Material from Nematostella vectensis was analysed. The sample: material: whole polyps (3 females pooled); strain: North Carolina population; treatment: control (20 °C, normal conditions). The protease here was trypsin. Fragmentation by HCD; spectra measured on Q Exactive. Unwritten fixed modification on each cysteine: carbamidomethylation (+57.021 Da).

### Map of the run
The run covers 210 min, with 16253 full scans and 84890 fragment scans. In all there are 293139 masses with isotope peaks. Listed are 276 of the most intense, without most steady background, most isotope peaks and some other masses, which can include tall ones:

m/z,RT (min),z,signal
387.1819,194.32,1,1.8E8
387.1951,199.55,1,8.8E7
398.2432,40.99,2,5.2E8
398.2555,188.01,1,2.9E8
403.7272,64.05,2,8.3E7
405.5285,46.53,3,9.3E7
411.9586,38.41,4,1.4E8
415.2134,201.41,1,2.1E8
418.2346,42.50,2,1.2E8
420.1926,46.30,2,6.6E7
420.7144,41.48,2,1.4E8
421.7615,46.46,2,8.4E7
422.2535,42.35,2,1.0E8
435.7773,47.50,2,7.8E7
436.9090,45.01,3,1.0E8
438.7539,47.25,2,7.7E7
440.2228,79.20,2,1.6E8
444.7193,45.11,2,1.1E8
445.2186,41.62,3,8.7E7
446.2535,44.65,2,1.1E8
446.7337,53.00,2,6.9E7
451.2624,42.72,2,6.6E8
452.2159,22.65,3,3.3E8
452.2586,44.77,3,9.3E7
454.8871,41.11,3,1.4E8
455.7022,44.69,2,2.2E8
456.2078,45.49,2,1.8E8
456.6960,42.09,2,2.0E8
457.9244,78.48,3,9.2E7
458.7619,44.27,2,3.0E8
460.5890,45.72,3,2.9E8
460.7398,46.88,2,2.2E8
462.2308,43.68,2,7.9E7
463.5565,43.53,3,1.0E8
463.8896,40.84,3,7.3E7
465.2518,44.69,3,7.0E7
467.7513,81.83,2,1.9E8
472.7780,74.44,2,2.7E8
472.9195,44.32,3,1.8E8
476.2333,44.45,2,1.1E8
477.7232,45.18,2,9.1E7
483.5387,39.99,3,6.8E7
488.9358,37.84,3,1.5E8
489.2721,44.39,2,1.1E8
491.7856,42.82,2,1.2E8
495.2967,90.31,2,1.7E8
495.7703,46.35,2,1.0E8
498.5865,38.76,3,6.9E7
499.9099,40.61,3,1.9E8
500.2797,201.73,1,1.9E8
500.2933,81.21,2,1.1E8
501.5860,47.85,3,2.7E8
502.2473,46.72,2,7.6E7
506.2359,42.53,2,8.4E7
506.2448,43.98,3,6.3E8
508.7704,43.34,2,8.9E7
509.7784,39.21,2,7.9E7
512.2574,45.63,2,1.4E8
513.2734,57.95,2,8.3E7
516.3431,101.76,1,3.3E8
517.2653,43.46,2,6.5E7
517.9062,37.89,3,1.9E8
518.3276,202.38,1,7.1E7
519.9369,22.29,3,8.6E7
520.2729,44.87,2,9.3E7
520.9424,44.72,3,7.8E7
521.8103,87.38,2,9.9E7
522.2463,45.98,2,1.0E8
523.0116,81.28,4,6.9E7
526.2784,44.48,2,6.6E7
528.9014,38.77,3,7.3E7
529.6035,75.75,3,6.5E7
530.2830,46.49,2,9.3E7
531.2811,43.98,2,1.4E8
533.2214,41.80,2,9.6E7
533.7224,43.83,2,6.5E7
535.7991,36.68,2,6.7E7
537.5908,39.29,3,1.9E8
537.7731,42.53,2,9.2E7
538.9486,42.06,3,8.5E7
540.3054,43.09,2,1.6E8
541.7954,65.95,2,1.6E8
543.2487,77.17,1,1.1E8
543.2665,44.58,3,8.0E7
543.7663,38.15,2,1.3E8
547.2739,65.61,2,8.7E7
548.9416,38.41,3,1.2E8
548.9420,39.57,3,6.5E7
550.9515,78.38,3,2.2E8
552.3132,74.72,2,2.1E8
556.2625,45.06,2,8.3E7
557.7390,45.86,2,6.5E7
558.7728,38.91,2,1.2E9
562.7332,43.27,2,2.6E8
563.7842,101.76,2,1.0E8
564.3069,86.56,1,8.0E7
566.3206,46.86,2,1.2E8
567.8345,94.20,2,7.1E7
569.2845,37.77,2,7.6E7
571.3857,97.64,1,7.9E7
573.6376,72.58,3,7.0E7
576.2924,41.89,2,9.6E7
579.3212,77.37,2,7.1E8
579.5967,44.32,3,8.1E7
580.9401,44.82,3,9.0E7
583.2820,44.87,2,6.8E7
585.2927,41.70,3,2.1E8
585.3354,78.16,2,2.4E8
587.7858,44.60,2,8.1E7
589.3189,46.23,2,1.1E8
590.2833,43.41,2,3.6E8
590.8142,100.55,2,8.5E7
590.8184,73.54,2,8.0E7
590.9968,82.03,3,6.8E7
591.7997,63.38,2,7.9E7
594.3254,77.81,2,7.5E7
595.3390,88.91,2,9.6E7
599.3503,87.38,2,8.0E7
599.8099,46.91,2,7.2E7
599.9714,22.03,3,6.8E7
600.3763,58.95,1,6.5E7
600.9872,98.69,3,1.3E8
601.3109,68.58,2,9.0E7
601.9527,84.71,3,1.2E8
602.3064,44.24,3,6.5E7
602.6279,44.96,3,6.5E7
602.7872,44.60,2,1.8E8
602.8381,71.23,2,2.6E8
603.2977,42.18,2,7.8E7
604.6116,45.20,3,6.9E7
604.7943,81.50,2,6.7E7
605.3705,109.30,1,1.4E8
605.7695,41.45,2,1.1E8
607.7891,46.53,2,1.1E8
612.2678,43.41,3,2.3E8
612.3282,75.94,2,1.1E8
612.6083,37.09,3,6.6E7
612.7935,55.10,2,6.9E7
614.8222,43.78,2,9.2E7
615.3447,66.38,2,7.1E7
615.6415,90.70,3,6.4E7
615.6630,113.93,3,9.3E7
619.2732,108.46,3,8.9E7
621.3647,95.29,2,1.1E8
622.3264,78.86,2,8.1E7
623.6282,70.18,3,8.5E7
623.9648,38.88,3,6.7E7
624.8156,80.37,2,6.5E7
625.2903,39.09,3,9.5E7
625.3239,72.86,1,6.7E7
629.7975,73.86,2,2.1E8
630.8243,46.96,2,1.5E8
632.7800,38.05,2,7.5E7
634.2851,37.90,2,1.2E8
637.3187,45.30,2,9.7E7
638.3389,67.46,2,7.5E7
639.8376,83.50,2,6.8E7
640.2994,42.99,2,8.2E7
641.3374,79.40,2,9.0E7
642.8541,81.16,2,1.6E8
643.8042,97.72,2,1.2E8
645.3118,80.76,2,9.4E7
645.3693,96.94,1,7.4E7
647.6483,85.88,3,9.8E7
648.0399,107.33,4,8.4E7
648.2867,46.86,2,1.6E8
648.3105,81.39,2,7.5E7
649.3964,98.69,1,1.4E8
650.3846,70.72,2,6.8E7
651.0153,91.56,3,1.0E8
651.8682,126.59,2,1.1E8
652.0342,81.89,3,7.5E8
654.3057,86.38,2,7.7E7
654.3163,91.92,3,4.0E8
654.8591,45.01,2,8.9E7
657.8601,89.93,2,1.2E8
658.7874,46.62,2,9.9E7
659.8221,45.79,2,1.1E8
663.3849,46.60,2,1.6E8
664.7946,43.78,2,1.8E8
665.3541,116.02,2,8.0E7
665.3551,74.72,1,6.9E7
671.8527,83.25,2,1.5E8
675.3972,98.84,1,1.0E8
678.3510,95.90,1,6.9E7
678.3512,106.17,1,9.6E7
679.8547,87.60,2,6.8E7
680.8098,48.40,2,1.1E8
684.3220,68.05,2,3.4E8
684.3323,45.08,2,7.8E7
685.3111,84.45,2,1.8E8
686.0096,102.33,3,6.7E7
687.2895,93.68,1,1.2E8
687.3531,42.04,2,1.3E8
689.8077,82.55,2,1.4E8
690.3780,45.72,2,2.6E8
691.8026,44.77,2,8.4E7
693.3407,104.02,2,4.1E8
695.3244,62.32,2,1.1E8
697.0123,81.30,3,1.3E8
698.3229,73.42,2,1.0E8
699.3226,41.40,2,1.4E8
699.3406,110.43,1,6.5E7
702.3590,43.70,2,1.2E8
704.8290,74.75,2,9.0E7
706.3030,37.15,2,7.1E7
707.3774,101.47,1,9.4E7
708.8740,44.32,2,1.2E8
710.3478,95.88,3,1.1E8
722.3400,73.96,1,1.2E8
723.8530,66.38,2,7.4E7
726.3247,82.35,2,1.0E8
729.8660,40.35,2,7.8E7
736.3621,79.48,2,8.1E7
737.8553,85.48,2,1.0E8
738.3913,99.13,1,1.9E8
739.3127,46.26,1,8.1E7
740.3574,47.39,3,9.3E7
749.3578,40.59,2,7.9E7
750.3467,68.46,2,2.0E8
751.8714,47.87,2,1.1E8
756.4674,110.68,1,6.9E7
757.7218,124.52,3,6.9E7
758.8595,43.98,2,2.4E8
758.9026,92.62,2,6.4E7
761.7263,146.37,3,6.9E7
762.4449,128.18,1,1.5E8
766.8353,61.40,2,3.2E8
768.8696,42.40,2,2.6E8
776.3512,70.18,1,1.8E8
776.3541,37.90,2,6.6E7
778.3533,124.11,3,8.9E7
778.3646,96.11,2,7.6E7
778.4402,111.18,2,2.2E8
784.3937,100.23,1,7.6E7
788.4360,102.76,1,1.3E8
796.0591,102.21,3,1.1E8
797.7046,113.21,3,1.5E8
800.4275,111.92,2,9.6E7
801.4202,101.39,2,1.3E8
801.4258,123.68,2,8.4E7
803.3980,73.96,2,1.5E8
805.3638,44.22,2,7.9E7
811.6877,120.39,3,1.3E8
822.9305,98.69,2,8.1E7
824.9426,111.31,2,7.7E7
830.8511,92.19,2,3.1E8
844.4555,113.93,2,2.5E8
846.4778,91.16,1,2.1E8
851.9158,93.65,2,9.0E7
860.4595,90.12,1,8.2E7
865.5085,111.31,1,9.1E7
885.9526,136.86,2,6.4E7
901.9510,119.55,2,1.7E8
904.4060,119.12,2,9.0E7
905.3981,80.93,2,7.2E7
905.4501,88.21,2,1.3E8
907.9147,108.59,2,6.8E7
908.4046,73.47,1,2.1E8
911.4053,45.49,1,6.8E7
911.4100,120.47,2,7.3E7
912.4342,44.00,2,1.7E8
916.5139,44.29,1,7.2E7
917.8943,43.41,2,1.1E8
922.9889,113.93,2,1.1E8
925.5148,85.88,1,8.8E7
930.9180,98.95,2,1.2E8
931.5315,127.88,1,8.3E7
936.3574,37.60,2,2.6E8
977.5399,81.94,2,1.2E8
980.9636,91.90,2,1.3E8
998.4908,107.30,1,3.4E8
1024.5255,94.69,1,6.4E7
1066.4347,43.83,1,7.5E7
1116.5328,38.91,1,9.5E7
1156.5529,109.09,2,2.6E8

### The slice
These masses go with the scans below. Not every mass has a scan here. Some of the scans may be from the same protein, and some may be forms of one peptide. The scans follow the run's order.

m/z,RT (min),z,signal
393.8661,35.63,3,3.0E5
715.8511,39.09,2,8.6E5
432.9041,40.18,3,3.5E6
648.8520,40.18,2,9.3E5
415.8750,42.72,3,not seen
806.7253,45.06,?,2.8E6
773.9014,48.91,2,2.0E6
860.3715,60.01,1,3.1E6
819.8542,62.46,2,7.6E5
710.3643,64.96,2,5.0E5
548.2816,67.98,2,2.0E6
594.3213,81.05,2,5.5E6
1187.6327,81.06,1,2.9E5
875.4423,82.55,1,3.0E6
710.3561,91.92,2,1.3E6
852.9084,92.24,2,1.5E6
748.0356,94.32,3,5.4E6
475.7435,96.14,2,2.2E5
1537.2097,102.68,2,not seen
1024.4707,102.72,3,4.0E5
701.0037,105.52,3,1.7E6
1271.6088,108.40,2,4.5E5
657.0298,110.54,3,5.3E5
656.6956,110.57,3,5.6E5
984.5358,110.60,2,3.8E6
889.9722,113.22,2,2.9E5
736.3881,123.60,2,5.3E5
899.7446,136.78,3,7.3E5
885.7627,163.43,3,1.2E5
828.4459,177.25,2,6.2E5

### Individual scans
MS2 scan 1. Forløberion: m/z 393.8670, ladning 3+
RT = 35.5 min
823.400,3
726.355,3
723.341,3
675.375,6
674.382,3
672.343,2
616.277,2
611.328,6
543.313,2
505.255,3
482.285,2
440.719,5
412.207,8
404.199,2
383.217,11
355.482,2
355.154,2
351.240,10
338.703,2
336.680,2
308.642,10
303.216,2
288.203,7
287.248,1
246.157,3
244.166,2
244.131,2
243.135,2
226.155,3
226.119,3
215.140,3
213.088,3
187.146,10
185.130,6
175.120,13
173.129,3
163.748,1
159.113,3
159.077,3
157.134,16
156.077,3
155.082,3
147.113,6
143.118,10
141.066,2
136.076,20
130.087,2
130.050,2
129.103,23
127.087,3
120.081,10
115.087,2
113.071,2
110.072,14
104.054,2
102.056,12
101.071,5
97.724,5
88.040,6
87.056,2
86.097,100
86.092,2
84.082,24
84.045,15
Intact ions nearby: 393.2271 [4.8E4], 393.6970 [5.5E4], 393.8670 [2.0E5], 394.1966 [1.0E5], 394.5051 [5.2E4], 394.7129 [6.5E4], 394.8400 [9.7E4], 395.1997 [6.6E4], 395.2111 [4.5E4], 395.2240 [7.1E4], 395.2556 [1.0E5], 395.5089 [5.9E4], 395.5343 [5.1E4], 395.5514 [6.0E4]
Ranking: {"LADGPDEVHAR": "99%"}
Source protein: Acyl-CoA dehydrogenase family member 10 (NEMVEDRAFT_v1g102677, A7S305)
Annotation:
86.097  immonium L/I
157.134  a2
84.045  immonium E-H2O
110.072  immonium H
175.120  y1
102.056  immonium E
383.217  y3
412.207  y7(2+)
185.130  b2
611.328  y5
88.040  immonium D
440.719  y8(2+)
127.087  GP-CO internal
726.355  y6
246.157  y2
213.088  PD internal
155.082  GP internal
482.285  y4

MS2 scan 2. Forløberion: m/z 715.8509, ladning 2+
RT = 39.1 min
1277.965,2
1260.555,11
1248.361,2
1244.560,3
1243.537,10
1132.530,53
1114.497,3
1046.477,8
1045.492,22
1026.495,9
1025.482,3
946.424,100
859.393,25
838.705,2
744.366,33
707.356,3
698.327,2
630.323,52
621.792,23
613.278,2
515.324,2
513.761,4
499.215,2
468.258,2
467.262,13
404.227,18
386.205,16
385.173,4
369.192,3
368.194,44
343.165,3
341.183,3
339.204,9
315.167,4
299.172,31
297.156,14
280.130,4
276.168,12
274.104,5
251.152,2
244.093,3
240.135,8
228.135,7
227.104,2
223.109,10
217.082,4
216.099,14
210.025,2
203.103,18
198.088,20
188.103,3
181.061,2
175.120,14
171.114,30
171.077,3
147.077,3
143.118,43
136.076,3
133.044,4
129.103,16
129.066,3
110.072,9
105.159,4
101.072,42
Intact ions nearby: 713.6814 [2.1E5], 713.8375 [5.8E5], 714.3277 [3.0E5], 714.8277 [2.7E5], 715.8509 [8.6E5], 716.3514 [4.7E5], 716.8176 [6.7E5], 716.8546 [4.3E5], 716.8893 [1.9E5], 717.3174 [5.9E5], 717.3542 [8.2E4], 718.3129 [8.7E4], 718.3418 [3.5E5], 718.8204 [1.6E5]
Ranking: {"AVQSVSDNPEGATR": "99%"}
Source protein: RRM domain-containing protein (NEMVEDRAFT_v1g189386, A7SFY3)
Annotation:
946.424  y9
1132.530  y11
630.323  y6
368.194  b4-H2O
143.118  a2
101.072  immonium Q
744.366  y7
299.172  b3
171.114  b2
859.393  y8
621.792  y12-H2O(2+)
1045.492  y10
198.088  QS-H2O internal
404.227  y4
386.205  b4
216.099  QS internal
297.156  VQS-H2O internal
175.120  y1
467.262  b5-H2O
276.168  y2
228.135  VQ internal
315.167  VQS internal
129.066  GA internal
188.103  QS-CO internal
227.104  PE internal

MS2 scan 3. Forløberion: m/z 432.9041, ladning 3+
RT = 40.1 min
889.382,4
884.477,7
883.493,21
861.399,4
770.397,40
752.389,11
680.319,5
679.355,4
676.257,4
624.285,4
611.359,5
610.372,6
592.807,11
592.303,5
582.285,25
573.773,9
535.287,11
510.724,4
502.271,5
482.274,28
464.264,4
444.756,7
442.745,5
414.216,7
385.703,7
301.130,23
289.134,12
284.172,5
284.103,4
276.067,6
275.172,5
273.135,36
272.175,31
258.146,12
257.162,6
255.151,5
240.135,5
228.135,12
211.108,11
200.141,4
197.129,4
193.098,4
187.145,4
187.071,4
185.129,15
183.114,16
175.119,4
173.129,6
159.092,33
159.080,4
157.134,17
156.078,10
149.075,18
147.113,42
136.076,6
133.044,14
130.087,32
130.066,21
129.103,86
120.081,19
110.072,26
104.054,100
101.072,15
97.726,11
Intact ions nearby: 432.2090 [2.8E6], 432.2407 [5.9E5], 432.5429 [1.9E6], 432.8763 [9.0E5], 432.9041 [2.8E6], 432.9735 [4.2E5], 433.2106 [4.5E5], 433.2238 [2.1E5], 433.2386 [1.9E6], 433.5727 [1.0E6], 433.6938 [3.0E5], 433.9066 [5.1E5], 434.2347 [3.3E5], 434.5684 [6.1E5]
Ranking: {"INWICKPTHK": "99%"}
Source protein: Ribosomal protein L15 (NEMVEDRAFT_v1g194235, A7SWD4)
Annotation:
129.103  y1-H2O
147.113  y1
770.397  y6
159.092  immonium W
130.087  y1-NH3
482.274  y4
110.072  immonium H
883.493  y7
133.044  immonium C(cam)
228.135  b2
535.287  y8(2+)
211.108  b2-NH3
752.389  y6-H2O
385.703  y6(2+)
414.216  b3
610.372  y5
284.172  y2
592.303  y9(2+)
464.264  y4-H2O
200.141  a2

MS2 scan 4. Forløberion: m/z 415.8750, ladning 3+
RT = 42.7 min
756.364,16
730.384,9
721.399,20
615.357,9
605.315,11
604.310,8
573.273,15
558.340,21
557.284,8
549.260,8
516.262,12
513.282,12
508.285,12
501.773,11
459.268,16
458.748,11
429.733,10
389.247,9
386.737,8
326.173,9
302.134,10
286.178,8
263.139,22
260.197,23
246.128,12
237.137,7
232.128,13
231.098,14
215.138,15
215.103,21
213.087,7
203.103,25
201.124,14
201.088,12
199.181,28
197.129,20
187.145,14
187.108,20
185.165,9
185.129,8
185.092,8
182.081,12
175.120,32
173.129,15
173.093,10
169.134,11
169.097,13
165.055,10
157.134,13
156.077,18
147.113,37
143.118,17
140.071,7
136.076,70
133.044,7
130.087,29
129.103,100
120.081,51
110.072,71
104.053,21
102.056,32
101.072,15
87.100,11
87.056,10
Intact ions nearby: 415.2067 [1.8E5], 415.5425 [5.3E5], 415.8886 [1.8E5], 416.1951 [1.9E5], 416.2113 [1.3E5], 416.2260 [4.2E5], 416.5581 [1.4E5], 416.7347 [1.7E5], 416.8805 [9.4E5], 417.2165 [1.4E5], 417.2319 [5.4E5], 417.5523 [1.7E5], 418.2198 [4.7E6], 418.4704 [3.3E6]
Ranking: {"VDGDHYVLNGR picked at isotope +1": "95%"}
Source protein: Acyl-CoA dehydrogenase family member 10 (NEMVEDRAFT_v1g102677, A7S305)
Annotation:
110.072  immonium H
136.076  immonium Y
175.120  y1
215.103  b2
558.340  y5
187.108  a2
721.399  y6
459.268  y4
573.273  y10(2+)
513.282  HYVL internal
429.733  y7(2+)
87.056  immonium N

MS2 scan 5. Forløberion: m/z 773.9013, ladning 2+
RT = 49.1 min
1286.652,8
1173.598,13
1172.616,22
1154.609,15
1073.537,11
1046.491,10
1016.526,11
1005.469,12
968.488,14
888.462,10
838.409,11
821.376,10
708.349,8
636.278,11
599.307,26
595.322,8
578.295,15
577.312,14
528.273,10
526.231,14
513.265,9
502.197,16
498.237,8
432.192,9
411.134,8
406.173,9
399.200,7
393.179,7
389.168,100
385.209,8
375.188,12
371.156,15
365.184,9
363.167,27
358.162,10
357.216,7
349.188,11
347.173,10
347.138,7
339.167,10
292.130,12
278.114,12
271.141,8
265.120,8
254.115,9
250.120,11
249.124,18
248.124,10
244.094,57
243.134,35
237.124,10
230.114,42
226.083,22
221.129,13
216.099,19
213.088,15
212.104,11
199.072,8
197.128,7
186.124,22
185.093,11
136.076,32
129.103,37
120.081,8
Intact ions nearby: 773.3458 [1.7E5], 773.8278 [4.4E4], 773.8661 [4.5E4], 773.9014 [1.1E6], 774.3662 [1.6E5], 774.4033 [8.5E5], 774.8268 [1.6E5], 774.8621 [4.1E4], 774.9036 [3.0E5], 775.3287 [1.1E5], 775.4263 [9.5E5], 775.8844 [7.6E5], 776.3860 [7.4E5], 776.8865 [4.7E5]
Ranking: {"GATYGKPVNQGVNEL": "99%"}
Source protein: Ribosomal protein L15 (NEMVEDRAFT_v1g194235, A7SWD4)
Annotation:
230.114  b3
243.134  y2-H2O
136.076  immonium Y
1172.616  b12
578.295  b6
1154.609  y11
375.188  y3
212.104  b3-H2O
349.188  YGK internal
1073.537  b11
1016.526  b10
528.273  b11-H2O(2+)
888.462  b9
358.162  y3-NH3
432.192  b5-H2O
513.265  y5-H2O
365.184  a4
595.322  PVNQGV internal
708.349  b14(2+)
1286.652  b13
271.141  GVN internal
393.179  b4
399.200  VNQG internal

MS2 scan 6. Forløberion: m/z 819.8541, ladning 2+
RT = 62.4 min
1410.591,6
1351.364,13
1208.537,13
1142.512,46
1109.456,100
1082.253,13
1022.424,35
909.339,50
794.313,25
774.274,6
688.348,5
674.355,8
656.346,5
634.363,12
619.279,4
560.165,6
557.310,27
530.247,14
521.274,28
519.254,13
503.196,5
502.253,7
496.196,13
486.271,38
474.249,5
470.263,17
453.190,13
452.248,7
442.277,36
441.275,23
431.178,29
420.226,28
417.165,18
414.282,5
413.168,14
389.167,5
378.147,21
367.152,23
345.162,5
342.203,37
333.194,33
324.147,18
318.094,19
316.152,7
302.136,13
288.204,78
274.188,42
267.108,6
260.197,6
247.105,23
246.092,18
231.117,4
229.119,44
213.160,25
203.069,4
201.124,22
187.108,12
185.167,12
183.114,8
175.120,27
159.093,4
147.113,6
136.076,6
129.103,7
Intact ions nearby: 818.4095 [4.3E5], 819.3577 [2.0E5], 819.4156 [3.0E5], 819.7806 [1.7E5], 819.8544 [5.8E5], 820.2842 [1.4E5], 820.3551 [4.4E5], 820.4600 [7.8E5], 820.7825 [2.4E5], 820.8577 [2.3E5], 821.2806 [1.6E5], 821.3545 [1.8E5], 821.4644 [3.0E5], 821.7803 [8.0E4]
Ranking: {"LDSDVSLDCDTNER": "99%"}
Source protein: Ig-like domain-containing protein (NEMVEDRAFT_v1g241044, A7RVU3)
Annotation:
1109.456  y9
909.339  y7
229.119  b2
1022.424  y8
431.178  b4
175.120  y1
794.313  y6
201.124  a2
318.094  DSD internal
417.165  DSDV internal
413.168  b4-H2O
530.247  b5
1208.537  y10
302.136  SDV internal
519.254  y4
316.152  b3
502.253  a5
1410.591  y12
389.167  SDVS internal

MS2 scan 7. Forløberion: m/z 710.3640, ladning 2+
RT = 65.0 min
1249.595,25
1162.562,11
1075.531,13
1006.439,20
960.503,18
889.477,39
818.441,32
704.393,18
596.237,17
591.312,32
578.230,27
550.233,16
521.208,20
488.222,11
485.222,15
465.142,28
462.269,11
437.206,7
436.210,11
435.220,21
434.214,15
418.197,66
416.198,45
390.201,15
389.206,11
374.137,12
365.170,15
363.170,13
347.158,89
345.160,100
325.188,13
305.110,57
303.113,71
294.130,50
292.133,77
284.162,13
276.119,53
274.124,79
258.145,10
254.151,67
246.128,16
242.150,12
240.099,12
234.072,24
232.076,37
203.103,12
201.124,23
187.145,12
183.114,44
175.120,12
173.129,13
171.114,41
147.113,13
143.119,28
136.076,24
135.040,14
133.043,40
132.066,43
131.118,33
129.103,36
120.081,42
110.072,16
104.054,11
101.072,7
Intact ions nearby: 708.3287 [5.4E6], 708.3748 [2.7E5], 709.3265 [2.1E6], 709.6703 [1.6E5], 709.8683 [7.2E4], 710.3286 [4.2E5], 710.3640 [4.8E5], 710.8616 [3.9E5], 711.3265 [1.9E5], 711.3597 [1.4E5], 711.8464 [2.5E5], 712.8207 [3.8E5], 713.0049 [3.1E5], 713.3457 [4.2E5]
Ranking: {"VASSDAANIESSIR": "99%"}
Source protein: Acyl-CoA dehydrogenase family member 10 (NEMVEDRAFT_v1g102677, A7S305)
Annotation:
171.114  b2
889.477  y8
591.312  y5
818.441  y7
143.119  a2
1249.595  y12
960.503  y9
704.393  y6
1075.531  y10
175.120  y1
1162.562  y11
462.269  y4
258.145  b3

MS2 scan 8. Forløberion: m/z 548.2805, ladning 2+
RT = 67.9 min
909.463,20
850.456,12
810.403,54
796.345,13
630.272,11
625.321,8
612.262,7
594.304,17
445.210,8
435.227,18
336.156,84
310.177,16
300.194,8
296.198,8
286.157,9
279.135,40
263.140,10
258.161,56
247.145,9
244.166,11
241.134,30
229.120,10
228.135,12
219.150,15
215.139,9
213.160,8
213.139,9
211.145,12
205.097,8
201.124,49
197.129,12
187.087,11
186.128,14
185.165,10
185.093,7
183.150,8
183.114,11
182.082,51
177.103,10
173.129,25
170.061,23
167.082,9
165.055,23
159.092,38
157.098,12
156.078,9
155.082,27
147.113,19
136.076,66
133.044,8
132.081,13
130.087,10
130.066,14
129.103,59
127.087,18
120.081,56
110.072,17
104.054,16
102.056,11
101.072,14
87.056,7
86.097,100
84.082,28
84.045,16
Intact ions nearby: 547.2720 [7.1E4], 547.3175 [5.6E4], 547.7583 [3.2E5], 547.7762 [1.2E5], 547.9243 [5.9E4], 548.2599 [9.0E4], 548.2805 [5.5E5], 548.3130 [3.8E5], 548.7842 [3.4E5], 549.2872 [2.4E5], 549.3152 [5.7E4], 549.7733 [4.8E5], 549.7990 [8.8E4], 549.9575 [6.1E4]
Ranking: {"WVGQDSIYK": "85%"}
Source protein: Ribosomal protein L15 (NEMVEDRAFT_v1g194235, A7SWD4)
Annotation:
86.097  immonium L/I
136.076  immonium Y
129.103  y1-H2O
258.161  a2
810.403  y7
159.092  immonium W
84.082  immonium K-NH3
909.463  y8
147.113  y1
310.177  y2
84.045  immonium Q-NH3
101.072  immonium Q
130.087  y1-NH3
286.157  b2
625.321  y5

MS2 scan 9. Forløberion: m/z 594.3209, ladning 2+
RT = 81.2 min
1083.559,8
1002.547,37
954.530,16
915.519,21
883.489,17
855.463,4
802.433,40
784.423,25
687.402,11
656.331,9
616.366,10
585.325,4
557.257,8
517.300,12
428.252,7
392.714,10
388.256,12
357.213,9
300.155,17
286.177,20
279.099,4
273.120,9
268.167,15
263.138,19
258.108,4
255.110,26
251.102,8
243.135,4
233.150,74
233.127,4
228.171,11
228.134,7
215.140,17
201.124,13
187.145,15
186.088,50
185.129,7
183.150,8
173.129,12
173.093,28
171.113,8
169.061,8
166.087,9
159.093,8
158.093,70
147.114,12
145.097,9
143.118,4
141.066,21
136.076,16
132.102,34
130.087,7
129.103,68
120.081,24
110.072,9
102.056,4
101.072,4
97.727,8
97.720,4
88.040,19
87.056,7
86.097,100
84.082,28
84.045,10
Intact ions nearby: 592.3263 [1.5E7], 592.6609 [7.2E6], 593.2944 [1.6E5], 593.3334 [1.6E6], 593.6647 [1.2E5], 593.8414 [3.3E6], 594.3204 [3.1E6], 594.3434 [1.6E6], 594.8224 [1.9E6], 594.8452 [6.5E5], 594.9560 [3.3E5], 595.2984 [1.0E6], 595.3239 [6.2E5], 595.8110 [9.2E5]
Ranking: {"NASLDAVEAAVK": "99%"}
Source protein: Uncharacterized protein (NEMVEDRAFT_v1g160405, A7RM62)
Annotation:
86.097  immonium L/I
158.093  a2
129.103  y1-H2O
186.088  b2
802.433  y8
1002.547  y10
84.082  immonium K-NH3
255.110  b3-H2O
784.423  y8-H2O
915.519  y9
88.040  immonium D
300.155  LDA internal
201.124  SL internal
147.114  y1
517.300  y5
388.256  y4
173.129  SL-CO internal
687.402  y7
228.171  y2-H2O
616.366  y6
84.045  immonium E-H2O
392.714  y8-H2O(2+)
273.120  b3
171.113  AV internal
169.061  b2-NH3
130.087  y1-NH3
87.056  a1
102.056  immonium E
143.118  AV-CO internal

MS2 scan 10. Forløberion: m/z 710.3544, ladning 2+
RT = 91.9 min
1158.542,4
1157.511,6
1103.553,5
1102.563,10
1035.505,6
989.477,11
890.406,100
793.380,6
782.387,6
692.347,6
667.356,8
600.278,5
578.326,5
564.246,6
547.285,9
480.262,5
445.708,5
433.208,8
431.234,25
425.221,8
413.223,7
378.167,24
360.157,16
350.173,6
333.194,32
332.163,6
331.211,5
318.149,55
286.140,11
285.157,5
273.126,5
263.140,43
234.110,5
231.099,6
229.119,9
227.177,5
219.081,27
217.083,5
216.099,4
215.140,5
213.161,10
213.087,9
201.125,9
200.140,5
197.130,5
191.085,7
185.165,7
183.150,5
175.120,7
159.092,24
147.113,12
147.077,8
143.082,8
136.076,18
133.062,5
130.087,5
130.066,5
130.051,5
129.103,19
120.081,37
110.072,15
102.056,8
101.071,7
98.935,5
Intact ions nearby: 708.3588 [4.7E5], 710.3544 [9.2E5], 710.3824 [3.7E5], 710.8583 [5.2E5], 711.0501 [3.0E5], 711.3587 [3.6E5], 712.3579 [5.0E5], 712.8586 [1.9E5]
Ranking: {"SMVLVPMDSEGVR": "99%"}
Source protein: Acyl-CoA dehydrogenase family member 10 (NEMVEDRAFT_v1g102677, A7S305)
Annotation:
890.406  y8
318.149  b3
219.081  b2
431.234  b4
286.140  EGV internal
989.477  y9
1102.563  y10
547.285  y5
102.056  immonium E
191.085  a2
175.120  y1
413.223  b4-H2O
445.708  y8(2+)
331.211  y3

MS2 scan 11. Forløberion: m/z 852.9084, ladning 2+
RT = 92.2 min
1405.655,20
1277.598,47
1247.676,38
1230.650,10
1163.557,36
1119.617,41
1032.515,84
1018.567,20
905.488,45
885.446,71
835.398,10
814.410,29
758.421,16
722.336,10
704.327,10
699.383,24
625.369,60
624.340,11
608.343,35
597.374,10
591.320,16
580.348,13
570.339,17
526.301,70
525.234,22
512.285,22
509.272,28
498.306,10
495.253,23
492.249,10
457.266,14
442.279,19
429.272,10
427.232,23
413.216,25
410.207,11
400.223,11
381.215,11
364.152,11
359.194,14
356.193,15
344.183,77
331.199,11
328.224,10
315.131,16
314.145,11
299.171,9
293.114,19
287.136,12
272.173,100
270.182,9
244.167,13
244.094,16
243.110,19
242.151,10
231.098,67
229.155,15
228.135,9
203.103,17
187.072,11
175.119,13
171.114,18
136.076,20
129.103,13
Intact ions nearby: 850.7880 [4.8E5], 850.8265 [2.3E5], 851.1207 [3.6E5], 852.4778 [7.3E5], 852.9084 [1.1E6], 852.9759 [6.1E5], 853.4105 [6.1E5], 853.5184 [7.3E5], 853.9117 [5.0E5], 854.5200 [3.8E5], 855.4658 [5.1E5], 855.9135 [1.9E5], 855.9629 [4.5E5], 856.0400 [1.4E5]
Ranking: {"IGEGANMFADEQGIPR": "99%"}
Source protein: Uncharacterized protein (NEMVEDRAFT_v1g160405, A7RM62)
Annotation:
272.173  y2
1032.515  y9
885.446  y8
1277.598  y11
1163.557  y10
814.410  y7
699.383  y6
525.234  b6-NH3
1405.655  y13
442.279  y4
243.110  GAN internal
171.114  b2
570.339  y5
244.094  GEG internal
315.131  EQG internal
175.119  y1
410.207  b5-H2O
299.171  QGI internal

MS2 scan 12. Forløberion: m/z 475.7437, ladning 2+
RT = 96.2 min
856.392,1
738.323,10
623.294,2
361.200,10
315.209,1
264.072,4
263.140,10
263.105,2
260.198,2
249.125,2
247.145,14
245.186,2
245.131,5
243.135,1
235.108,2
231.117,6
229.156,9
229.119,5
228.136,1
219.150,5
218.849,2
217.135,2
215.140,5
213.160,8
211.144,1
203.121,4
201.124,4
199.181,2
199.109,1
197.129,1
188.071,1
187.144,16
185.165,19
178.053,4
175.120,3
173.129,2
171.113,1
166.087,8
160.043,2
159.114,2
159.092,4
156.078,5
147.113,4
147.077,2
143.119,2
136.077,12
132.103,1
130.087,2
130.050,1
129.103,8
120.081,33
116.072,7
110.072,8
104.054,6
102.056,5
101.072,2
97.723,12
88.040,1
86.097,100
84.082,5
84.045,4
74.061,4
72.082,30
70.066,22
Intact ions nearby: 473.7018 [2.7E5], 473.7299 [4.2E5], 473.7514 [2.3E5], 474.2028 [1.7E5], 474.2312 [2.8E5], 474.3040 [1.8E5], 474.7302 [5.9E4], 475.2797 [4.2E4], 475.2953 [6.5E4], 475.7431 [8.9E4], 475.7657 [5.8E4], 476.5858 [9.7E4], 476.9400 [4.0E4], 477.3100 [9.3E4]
Ranking: {"LVDFDWR": "70%"}
Source protein: COMM domain-containing protein (NEMVEDRAFT_v1g121194, A7SK29), if the peptide is right
Annotation:
86.097  immonium L/I
120.081  immonium F
72.082  immonium V
185.165  a2
738.323  y5
361.200  y2
213.160  b2
159.092  immonium W
175.120  y1
235.108  DF-CO internal
263.105  DF internal
623.294  y4
88.040  immonium D

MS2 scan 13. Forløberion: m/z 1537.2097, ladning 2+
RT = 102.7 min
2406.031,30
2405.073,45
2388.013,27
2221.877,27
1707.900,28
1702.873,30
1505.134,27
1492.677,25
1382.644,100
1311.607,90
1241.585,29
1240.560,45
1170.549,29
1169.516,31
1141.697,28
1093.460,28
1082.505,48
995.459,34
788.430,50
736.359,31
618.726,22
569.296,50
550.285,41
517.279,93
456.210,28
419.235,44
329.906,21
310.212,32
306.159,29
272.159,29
Ranking: {"VGDSPIVGCGGYADNQVAAASSTGTGEMIMR picked at isotope +2": "80%", "VGDSPIVGCGGYADN(+0.98)QVAAASSTGTGEMIMR picked at isotope +1": "5%"}
The 1 Da shift has two readings: isotope or deamidation.
Source protein: Uncharacterized protein (NEMVEDRAFT_v1g160405, A7RM62)
Annotation for the first candidate:
1382.644  y14
1311.607  y13
569.296  b6
1082.505  y10
1240.560  y12
419.235  y3
550.285  y4
995.459  y9
310.212  PIV internal
736.359  y6
1169.516  y11
306.159  y2
456.210  b5

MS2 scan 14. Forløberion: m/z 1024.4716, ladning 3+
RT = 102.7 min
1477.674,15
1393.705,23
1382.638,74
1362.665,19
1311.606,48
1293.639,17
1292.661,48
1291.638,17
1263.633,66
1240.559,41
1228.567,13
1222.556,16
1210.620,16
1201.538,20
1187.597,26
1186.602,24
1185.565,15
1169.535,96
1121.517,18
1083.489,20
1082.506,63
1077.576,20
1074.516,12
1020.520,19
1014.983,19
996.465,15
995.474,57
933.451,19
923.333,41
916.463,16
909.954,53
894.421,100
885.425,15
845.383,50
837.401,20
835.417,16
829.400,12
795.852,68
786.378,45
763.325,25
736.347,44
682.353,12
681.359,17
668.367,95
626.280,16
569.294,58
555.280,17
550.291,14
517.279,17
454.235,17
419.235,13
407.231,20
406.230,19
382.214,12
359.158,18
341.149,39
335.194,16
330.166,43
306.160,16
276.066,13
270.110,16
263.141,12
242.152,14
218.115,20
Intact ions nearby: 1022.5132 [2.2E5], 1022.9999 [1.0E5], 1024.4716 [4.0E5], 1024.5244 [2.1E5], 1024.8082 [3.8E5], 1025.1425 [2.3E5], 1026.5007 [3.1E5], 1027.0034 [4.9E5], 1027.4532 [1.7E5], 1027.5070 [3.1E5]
Ranking: {"VGDSPIVGCGGYADNQVAAASSTGTGEMIMR": "99%"}
Source protein: Uncharacterized protein (NEMVEDRAFT_v1g160405, A7RM62)
Annotation:
894.421  y8
1169.535  y11
668.367  b7
1382.638  y14
1082.506  y10
569.294  b6
995.474  y9
1311.606  y13
736.347  y6
1240.559  y12
341.149  b4-H2O
837.401  y7
359.158  b4
1222.556  y12-H2O
306.160  y2
1477.674  y30-H2O(2+)
885.425  b9
242.152  VAA internal
550.291  y4

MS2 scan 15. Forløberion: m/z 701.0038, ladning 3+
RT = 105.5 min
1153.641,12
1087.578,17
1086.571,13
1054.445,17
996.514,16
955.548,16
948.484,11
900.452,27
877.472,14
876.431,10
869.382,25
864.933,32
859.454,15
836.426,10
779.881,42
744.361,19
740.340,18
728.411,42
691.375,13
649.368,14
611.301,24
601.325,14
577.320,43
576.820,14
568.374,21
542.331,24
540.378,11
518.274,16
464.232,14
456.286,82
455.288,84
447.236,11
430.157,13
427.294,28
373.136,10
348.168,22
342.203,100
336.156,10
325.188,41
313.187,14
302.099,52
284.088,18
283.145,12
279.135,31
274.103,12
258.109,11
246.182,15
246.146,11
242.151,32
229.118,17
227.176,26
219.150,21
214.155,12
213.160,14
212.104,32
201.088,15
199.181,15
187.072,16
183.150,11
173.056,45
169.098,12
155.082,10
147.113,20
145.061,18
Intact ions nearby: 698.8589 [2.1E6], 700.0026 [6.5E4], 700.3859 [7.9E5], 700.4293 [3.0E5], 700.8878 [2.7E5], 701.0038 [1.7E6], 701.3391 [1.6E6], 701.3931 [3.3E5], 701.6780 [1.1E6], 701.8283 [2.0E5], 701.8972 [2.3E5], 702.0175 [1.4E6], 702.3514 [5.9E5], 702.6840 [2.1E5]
Ranking: {"DGEAGIAFNTEHMPWAQVK": "99%"}
Source protein: Uncharacterized protein (NEMVEDRAFT_v1g160405, A7RM62)
Annotation:
302.099  b3
173.056  b2
779.881  y13(2+)
728.411  y6
242.151  AGI internal
864.933  y15(2+)
900.452  y16(2+)
147.113  y1
744.361  y12(2+)
284.088  b3-H2O
145.061  a2
996.514  y8
246.182  y2
859.454  y7
313.187  AGIA internal
430.157  b5
274.103  a3
258.109  GEA internal
836.426  y14(2+)
373.136  b4

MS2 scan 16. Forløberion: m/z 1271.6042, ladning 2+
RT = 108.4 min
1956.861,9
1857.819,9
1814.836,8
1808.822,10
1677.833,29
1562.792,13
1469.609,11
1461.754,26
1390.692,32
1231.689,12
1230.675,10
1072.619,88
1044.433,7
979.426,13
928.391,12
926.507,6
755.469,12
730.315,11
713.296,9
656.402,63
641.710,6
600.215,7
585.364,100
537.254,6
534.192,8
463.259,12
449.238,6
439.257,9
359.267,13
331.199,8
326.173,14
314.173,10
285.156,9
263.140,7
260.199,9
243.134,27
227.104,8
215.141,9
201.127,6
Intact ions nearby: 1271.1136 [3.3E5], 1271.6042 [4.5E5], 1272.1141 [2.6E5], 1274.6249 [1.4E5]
Ranking: {"IEAQGSFMDTACGTPGYVAPEVLK picked at isotope +1": "75%", "IEAQ(+0.98)GSFMDTACGTPGYVAPEVLK": "10%"}
The 1 Da shift has two readings: isotope or deamidation.
Source protein: Protein kinase domain-containing protein (NEMVEDRAFT_v1g120257, A7SJ85)
Annotation for the first candidate:
585.364  y5
1072.619  y10
656.402  y6
1390.692  y13
1677.833  y16
243.134  b2
1461.754  y14
326.173  PEV internal
979.426  b9
359.267  y3
1562.792  y15
755.469  y7
1231.689  y12+i
1469.609  b14
1230.675  y12
314.173  b3
1956.861  b19
260.199  y2
439.257  PEVL internal
215.141  a2
227.104  PE internal
263.140  YV internal

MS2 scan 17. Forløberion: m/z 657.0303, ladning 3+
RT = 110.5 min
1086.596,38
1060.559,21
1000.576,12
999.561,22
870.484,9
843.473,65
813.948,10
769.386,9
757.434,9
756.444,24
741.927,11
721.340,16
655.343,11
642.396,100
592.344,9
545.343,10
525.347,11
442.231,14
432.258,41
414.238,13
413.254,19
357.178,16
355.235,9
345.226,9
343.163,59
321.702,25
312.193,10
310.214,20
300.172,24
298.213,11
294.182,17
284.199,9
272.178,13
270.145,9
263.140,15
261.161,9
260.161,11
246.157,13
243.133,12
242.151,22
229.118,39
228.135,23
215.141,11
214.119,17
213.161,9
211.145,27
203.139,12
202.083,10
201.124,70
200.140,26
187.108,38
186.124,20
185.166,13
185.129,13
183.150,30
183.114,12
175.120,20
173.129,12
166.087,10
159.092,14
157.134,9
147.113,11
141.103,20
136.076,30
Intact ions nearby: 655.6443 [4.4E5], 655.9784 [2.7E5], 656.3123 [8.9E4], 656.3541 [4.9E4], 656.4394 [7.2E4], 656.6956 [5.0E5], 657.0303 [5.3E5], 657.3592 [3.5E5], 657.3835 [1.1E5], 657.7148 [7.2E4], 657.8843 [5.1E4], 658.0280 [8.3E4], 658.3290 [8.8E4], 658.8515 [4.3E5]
Ranking: {"DLNVGGVGGISGVSNPISVAR picked at isotope +1": "99%"}
Source protein: Uncharacterized protein (NEMVEDRAFT_v1g160405, A7RM62)
Annotation:
642.396  y6
201.124  a2
843.473  y8
343.163  b3
432.258  y4
229.118  b2
1086.596  y11
187.108  VS internal
183.150  PI-CO internal
211.145  PI internal
200.140  LN-CO internal
321.702  y6(2+)
756.444  y7
228.135  LN internal
999.561  y10
186.124  NV-CO internal
175.120  y1
214.119  NV internal
442.231  b4
414.238  a4
246.157  y2
655.343  b7
545.343  y5
202.083  SN internal
769.386  b9
870.484  y19(2+)
345.226  y3

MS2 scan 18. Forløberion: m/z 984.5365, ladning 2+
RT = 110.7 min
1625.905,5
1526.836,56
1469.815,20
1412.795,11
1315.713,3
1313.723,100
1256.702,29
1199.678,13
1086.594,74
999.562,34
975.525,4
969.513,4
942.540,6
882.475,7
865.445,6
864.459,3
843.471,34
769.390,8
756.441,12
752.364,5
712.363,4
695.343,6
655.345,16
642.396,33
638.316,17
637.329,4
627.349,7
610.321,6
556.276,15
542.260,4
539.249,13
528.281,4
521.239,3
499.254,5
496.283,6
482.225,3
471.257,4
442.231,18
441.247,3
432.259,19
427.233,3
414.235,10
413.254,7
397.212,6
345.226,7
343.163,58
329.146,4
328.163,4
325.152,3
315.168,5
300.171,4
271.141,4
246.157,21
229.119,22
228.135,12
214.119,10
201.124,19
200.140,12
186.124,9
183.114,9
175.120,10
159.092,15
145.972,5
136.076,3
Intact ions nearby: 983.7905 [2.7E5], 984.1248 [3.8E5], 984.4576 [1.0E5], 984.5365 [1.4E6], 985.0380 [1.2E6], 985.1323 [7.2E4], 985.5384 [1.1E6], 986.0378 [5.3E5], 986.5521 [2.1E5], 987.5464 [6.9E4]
Ranking: {"DLNVGGVGGISGVSNPISVAR": "99%"}
Source protein: Uncharacterized protein (NEMVEDRAFT_v1g160405, A7RM62)
Annotation:
1313.723  y14
1086.594  y11
343.163  b3
1526.836  y17
999.562  y10
843.471  y8
642.396  y6
1256.702  y13
229.119  b2
246.157  y2
1469.815  y16
201.124  a2
432.259  y4
442.231  b4
638.316  b7-NH3
655.345  b7
556.276  b6
539.249  b6-NH3
1199.678  y12
200.140  LN-CO internal
756.441  y7
228.135  LN internal
1412.795  y15
175.120  y1
214.119  NV internal
414.235  a4
186.124  NV-CO internal
769.390  b9
345.226  y3
627.349  a7
882.475  b10
865.445  b10-NH3
942.540  y9
695.343  b8-NH3
499.254  b5
752.364  b9-NH3
315.168  a3
1625.905  y18
271.141  NVG internal
975.525  prec-H2O(2+)
712.363  b8
328.163  NVGG internal
969.513  b11
637.329  b7-H2O
528.281  a6
471.257  a5
864.459  b10-H2O
325.152  b3-H2O
482.225  b5-NH3

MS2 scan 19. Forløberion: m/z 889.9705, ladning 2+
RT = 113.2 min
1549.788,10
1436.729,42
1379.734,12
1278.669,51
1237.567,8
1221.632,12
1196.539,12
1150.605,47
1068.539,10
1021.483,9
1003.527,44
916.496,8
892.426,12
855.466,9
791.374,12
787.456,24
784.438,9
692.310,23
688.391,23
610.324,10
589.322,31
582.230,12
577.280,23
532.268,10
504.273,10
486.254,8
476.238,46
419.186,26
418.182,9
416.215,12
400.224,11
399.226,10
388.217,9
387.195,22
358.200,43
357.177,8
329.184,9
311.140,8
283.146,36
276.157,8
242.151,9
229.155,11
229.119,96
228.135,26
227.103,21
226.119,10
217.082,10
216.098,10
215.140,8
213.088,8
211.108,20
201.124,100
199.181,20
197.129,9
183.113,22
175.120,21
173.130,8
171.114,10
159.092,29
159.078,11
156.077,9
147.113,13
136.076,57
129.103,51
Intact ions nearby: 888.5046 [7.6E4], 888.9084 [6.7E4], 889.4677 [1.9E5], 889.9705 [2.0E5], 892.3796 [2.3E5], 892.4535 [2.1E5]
Ranking: {"EVLGTGAFSEVVLAEEK picked at isotope +1": "99%"}
Source protein: Protein kinase domain-containing protein (NEMVEDRAFT_v1g120257, A7SJ85)
Annotation:
201.124  a2
229.119  b2
1278.669  y12
129.103  y1-H2O
1150.605  y10
476.238  y4
1003.527  y9
1436.729  y14
589.322  y5
787.456  y7
688.391  y6
387.195  y3-H2O
211.108  b2-H2O
147.113  y1
1221.632  y11
159.078  GT internal
217.082  SE internal
610.324  b7-H2O
1549.788  y15
399.226  b4
171.114  LG internal
216.098  GTG internal
329.184  LGTG internal
916.496  y8
276.157  y2

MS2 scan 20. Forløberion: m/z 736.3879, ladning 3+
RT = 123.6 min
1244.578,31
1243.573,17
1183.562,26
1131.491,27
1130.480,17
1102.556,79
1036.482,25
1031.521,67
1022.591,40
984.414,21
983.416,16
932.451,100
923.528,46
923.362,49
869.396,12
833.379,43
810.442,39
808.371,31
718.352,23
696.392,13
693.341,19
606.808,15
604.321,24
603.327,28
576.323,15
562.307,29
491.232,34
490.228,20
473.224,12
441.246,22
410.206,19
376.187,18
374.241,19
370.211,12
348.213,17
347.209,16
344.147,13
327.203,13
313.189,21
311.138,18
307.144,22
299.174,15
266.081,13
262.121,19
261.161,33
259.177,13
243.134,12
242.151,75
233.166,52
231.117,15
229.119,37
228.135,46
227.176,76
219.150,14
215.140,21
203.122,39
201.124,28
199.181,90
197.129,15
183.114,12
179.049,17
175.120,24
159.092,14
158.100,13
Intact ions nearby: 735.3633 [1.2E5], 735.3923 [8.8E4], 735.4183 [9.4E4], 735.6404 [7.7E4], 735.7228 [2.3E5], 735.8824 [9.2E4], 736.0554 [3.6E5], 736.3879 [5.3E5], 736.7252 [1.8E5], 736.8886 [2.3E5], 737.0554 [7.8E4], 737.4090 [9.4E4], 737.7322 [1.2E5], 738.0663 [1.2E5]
Ranking: {"LNVKPEEIVFLDDMGMNLK picked at isotope +2": "99%"}
Source protein: Acyl-CoA dehydrogenase family member 10 (NEMVEDRAFT_v1g102677, A7S305)
Annotation:
228.135  b2
923.528  b8
1022.591  b9
810.442  b7
808.371  y7
562.307  y5
1183.562  y10
1036.482  y9
693.341  y6
374.241  y3
576.323  b10-H2O(2+)
219.150  b4-H2O(2+)
327.203  b3

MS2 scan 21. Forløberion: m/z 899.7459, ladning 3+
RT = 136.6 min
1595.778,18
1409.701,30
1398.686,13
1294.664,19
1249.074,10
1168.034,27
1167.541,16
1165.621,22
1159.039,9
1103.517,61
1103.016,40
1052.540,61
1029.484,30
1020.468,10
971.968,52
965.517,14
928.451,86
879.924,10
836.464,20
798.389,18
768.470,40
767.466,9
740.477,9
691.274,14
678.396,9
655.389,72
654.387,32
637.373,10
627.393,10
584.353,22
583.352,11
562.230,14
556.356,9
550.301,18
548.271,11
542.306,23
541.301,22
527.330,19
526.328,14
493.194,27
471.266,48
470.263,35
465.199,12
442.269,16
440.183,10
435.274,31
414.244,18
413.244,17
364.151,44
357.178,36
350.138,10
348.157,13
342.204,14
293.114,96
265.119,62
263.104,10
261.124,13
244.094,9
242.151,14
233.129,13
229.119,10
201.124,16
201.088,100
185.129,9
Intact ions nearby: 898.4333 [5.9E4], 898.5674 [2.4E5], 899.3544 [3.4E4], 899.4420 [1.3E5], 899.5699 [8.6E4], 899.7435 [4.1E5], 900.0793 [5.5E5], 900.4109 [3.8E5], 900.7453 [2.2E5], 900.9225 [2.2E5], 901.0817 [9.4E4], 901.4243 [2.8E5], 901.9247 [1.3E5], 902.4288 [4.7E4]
Ranking: {"AEYEFDSPYWDEISESAKDFIR": "99%"}
Source protein: Protein kinase domain-containing protein (NEMVEDRAFT_v1g120257, A7SJ85)
Annotation:
201.088  b2
293.114  EY internal
928.451  y15(2+)
265.119  EY-CO internal
1052.540  y9
1103.517  y18(2+)+i
971.968  y16(2+)
364.151  b3
1103.016  y18(2+)
435.274  y3
1029.484  y17(2+)
1409.701  y12
493.194  b4
1168.034  y19(2+)+i
1165.621  y10
836.464  y7
1294.664  y11
798.389  y13(2+)
550.301  y4
1595.778  y13
1167.541  y19(2+)
201.124  IS internal
562.230  PYWD internal
965.517  y8
691.274  PYWDE internal
261.124  PY internal
348.157  SPY internal
233.129  PY-CO internal
465.199  a4
1020.468  y17-H2O(2+)
440.183  YEF internal
1249.074  y20(2+)
879.924  y14(2+)
350.138  FDS internal
263.104  FD internal
678.396  y5

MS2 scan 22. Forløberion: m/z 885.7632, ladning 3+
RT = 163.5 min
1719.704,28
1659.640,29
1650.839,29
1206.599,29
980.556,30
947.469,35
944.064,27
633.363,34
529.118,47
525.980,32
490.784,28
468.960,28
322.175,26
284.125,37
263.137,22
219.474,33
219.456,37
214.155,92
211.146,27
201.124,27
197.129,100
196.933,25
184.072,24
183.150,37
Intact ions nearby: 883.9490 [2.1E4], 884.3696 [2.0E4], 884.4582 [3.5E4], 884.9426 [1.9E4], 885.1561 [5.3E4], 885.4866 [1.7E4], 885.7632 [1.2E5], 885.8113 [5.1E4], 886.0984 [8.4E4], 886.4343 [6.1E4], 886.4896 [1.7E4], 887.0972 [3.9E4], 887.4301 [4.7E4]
Ranking: unidentified

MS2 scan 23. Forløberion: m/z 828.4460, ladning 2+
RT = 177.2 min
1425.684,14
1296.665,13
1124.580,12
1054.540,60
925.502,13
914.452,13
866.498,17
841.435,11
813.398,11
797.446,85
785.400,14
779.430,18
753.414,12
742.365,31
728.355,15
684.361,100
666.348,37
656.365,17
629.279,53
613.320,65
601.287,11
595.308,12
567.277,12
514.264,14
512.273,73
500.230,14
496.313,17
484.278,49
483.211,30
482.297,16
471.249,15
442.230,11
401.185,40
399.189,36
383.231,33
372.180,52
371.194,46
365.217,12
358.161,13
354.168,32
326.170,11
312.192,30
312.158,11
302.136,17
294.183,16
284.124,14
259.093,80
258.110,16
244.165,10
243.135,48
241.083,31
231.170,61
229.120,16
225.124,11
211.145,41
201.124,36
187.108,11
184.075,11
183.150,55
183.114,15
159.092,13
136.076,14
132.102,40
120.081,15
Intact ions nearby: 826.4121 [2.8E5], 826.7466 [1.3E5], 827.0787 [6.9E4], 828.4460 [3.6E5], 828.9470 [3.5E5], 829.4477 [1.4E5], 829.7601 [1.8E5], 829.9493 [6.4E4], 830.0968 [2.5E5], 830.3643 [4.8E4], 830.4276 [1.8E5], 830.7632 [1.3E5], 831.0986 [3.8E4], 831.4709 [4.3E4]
Ranking: {"VSDPITAIQELEEVL": "99%"}
Source protein: Acyl-CoA dehydrogenase family member 10 (NEMVEDRAFT_v1g102677, A7S305)
Annotation:
684.361  b7
797.446  b8
512.273  b5
613.320  b6
231.170  y2
1054.540  b10
372.180  ELE internal
484.278  a5
371.194  a4
132.102  y1
666.348  b7-H2O
399.189  b4
383.231  PITA internal
354.168  ELE-H2O internal
312.192  PIT internal
779.430  b8-H2O
302.136  b3
656.365  a7
496.313  PITAI internal
294.183  PIT-H2O internal
471.249  y4-H2O
284.124  b3-H2O
925.502  b9
1296.665  b12
358.161  EEV internal
595.308  b6-H2O
326.170  DPI internal
442.230  AIQE internal
841.435  y7-H2O
187.108  b2

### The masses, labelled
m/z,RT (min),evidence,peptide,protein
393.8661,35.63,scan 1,LADGPDEVHAR,Acyl-CoA dehydrogenase family member 10 (A7S305)
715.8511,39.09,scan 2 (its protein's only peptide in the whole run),AVQSVSDNPEGATR,RRM domain-containing protein (A7SFY3) (rests on one peptide)
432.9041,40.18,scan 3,INWICKPTHK,Ribosomal protein L15 (A7SWD4)
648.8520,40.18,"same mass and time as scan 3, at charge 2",INWICKPTHK,Ribosomal protein L15 (A7SWD4)
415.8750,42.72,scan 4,VDGDHYVLNGR picked at isotope +1,Acyl-CoA dehydrogenase family member 10 (A7S305)
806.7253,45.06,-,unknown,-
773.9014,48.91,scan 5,GATYGKPVNQGVNEL,Ribosomal protein L15 (A7SWD4)
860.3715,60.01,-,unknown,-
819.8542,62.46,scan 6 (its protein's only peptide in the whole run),LDSDVSLDCDTNER,Ig-like domain-containing protein (A7RVU3) (rests on one peptide)
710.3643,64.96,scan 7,VASSDAANIESSIR,Acyl-CoA dehydrogenase family member 10 (A7S305)
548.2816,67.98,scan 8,WVGQDSIYK,Ribosomal protein L15 (A7SWD4)
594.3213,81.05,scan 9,NASLDAVEAAVK,Uncharacterized protein (A7RM62)
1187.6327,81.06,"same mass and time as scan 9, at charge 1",NASLDAVEAAVK,Uncharacterized protein (A7RM62)
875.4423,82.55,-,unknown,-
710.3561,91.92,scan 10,SMVLVPMDSEGVR,Acyl-CoA dehydrogenase family member 10 (A7S305)
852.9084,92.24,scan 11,IGEGANMFADEQGIPR,Uncharacterized protein (A7RM62)
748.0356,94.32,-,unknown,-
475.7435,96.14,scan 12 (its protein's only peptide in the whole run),LVDFDWR (uncertain),"COMM domain-containing protein (A7SK29), if the peptide is right (rests on one peptide)"
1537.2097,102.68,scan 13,VGDSPIVGCGGYADNQVAAASSTGTGEMIMR picked at isotope +2 (uncertain),Uncharacterized protein (A7RM62)
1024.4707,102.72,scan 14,VGDSPIVGCGGYADNQVAAASSTGTGEMIMR,Uncharacterized protein (A7RM62)
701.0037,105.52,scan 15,DGEAGIAFNTEHMPWAQVK,Uncharacterized protein (A7RM62)
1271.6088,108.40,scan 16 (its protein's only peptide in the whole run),IEAQGSFMDTACGTPGYVAPEVLK picked at isotope +1 (uncertain),Protein kinase domain-containing protein (A7SJ85) (rests on one peptide)
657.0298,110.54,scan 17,DLNVGGVGGISGVSNPISVAR picked at isotope +1,Uncharacterized protein (A7RM62)
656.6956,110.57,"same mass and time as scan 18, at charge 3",DLNVGGVGGISGVSNPISVAR,Uncharacterized protein (A7RM62)
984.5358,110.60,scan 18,DLNVGGVGGISGVSNPISVAR,Uncharacterized protein (A7RM62)
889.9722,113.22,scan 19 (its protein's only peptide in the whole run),EVLGTGAFSEVVLAEEK picked at isotope +1,Protein kinase domain-containing protein (A7SJ85) (rests on one peptide)
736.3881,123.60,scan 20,LNVKPEEIVFLDDMGMNLK picked at isotope +2,Acyl-CoA dehydrogenase family member 10 (A7S305)
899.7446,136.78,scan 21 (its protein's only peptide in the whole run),AEYEFDSPYWDEISESAKDFIR,Protein kinase domain-containing protein (A7SJ85) (rests on one peptide)
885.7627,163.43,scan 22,unknown,-
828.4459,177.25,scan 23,VSDPITAIQELEEVL,Acyl-CoA dehydrogenase family member 10 (A7S305)

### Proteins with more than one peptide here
- Scans 1, 4, 7, 10, 20 and 23: 6 peptides of Acyl-CoA dehydrogenase family member 10 (NEMVEDRAFT_v1g102677, A7S305). These scans cover residues 171-189, 201-215, 759-783, 815-827 and 998-1008 of its 1020 residues.
- Scans 3, 5 and 8: 3 peptides of Ribosomal protein L15 (NEMVEDRAFT_v1g194235, A7SWD4). These scans cover residues 78-92, 120-128 and 148-157 of its 204 residues.
- Scans 9, 11, 13, 14, 15, 17 and 18: 5 peptides of Uncharacterized protein (NEMVEDRAFT_v1g160405, A7RM62). These scans cover residues 53-64, 97-117, 129-144, 212-242 and 286-304 of its 380 residues.
- Scans 16, 19 and 21: 3 peptides of Protein kinase domain-containing protein (NEMVEDRAFT_v1g120257, A7SJ85). These scans cover residues 21-37, 165-188 and 230-251 of its 305 residues.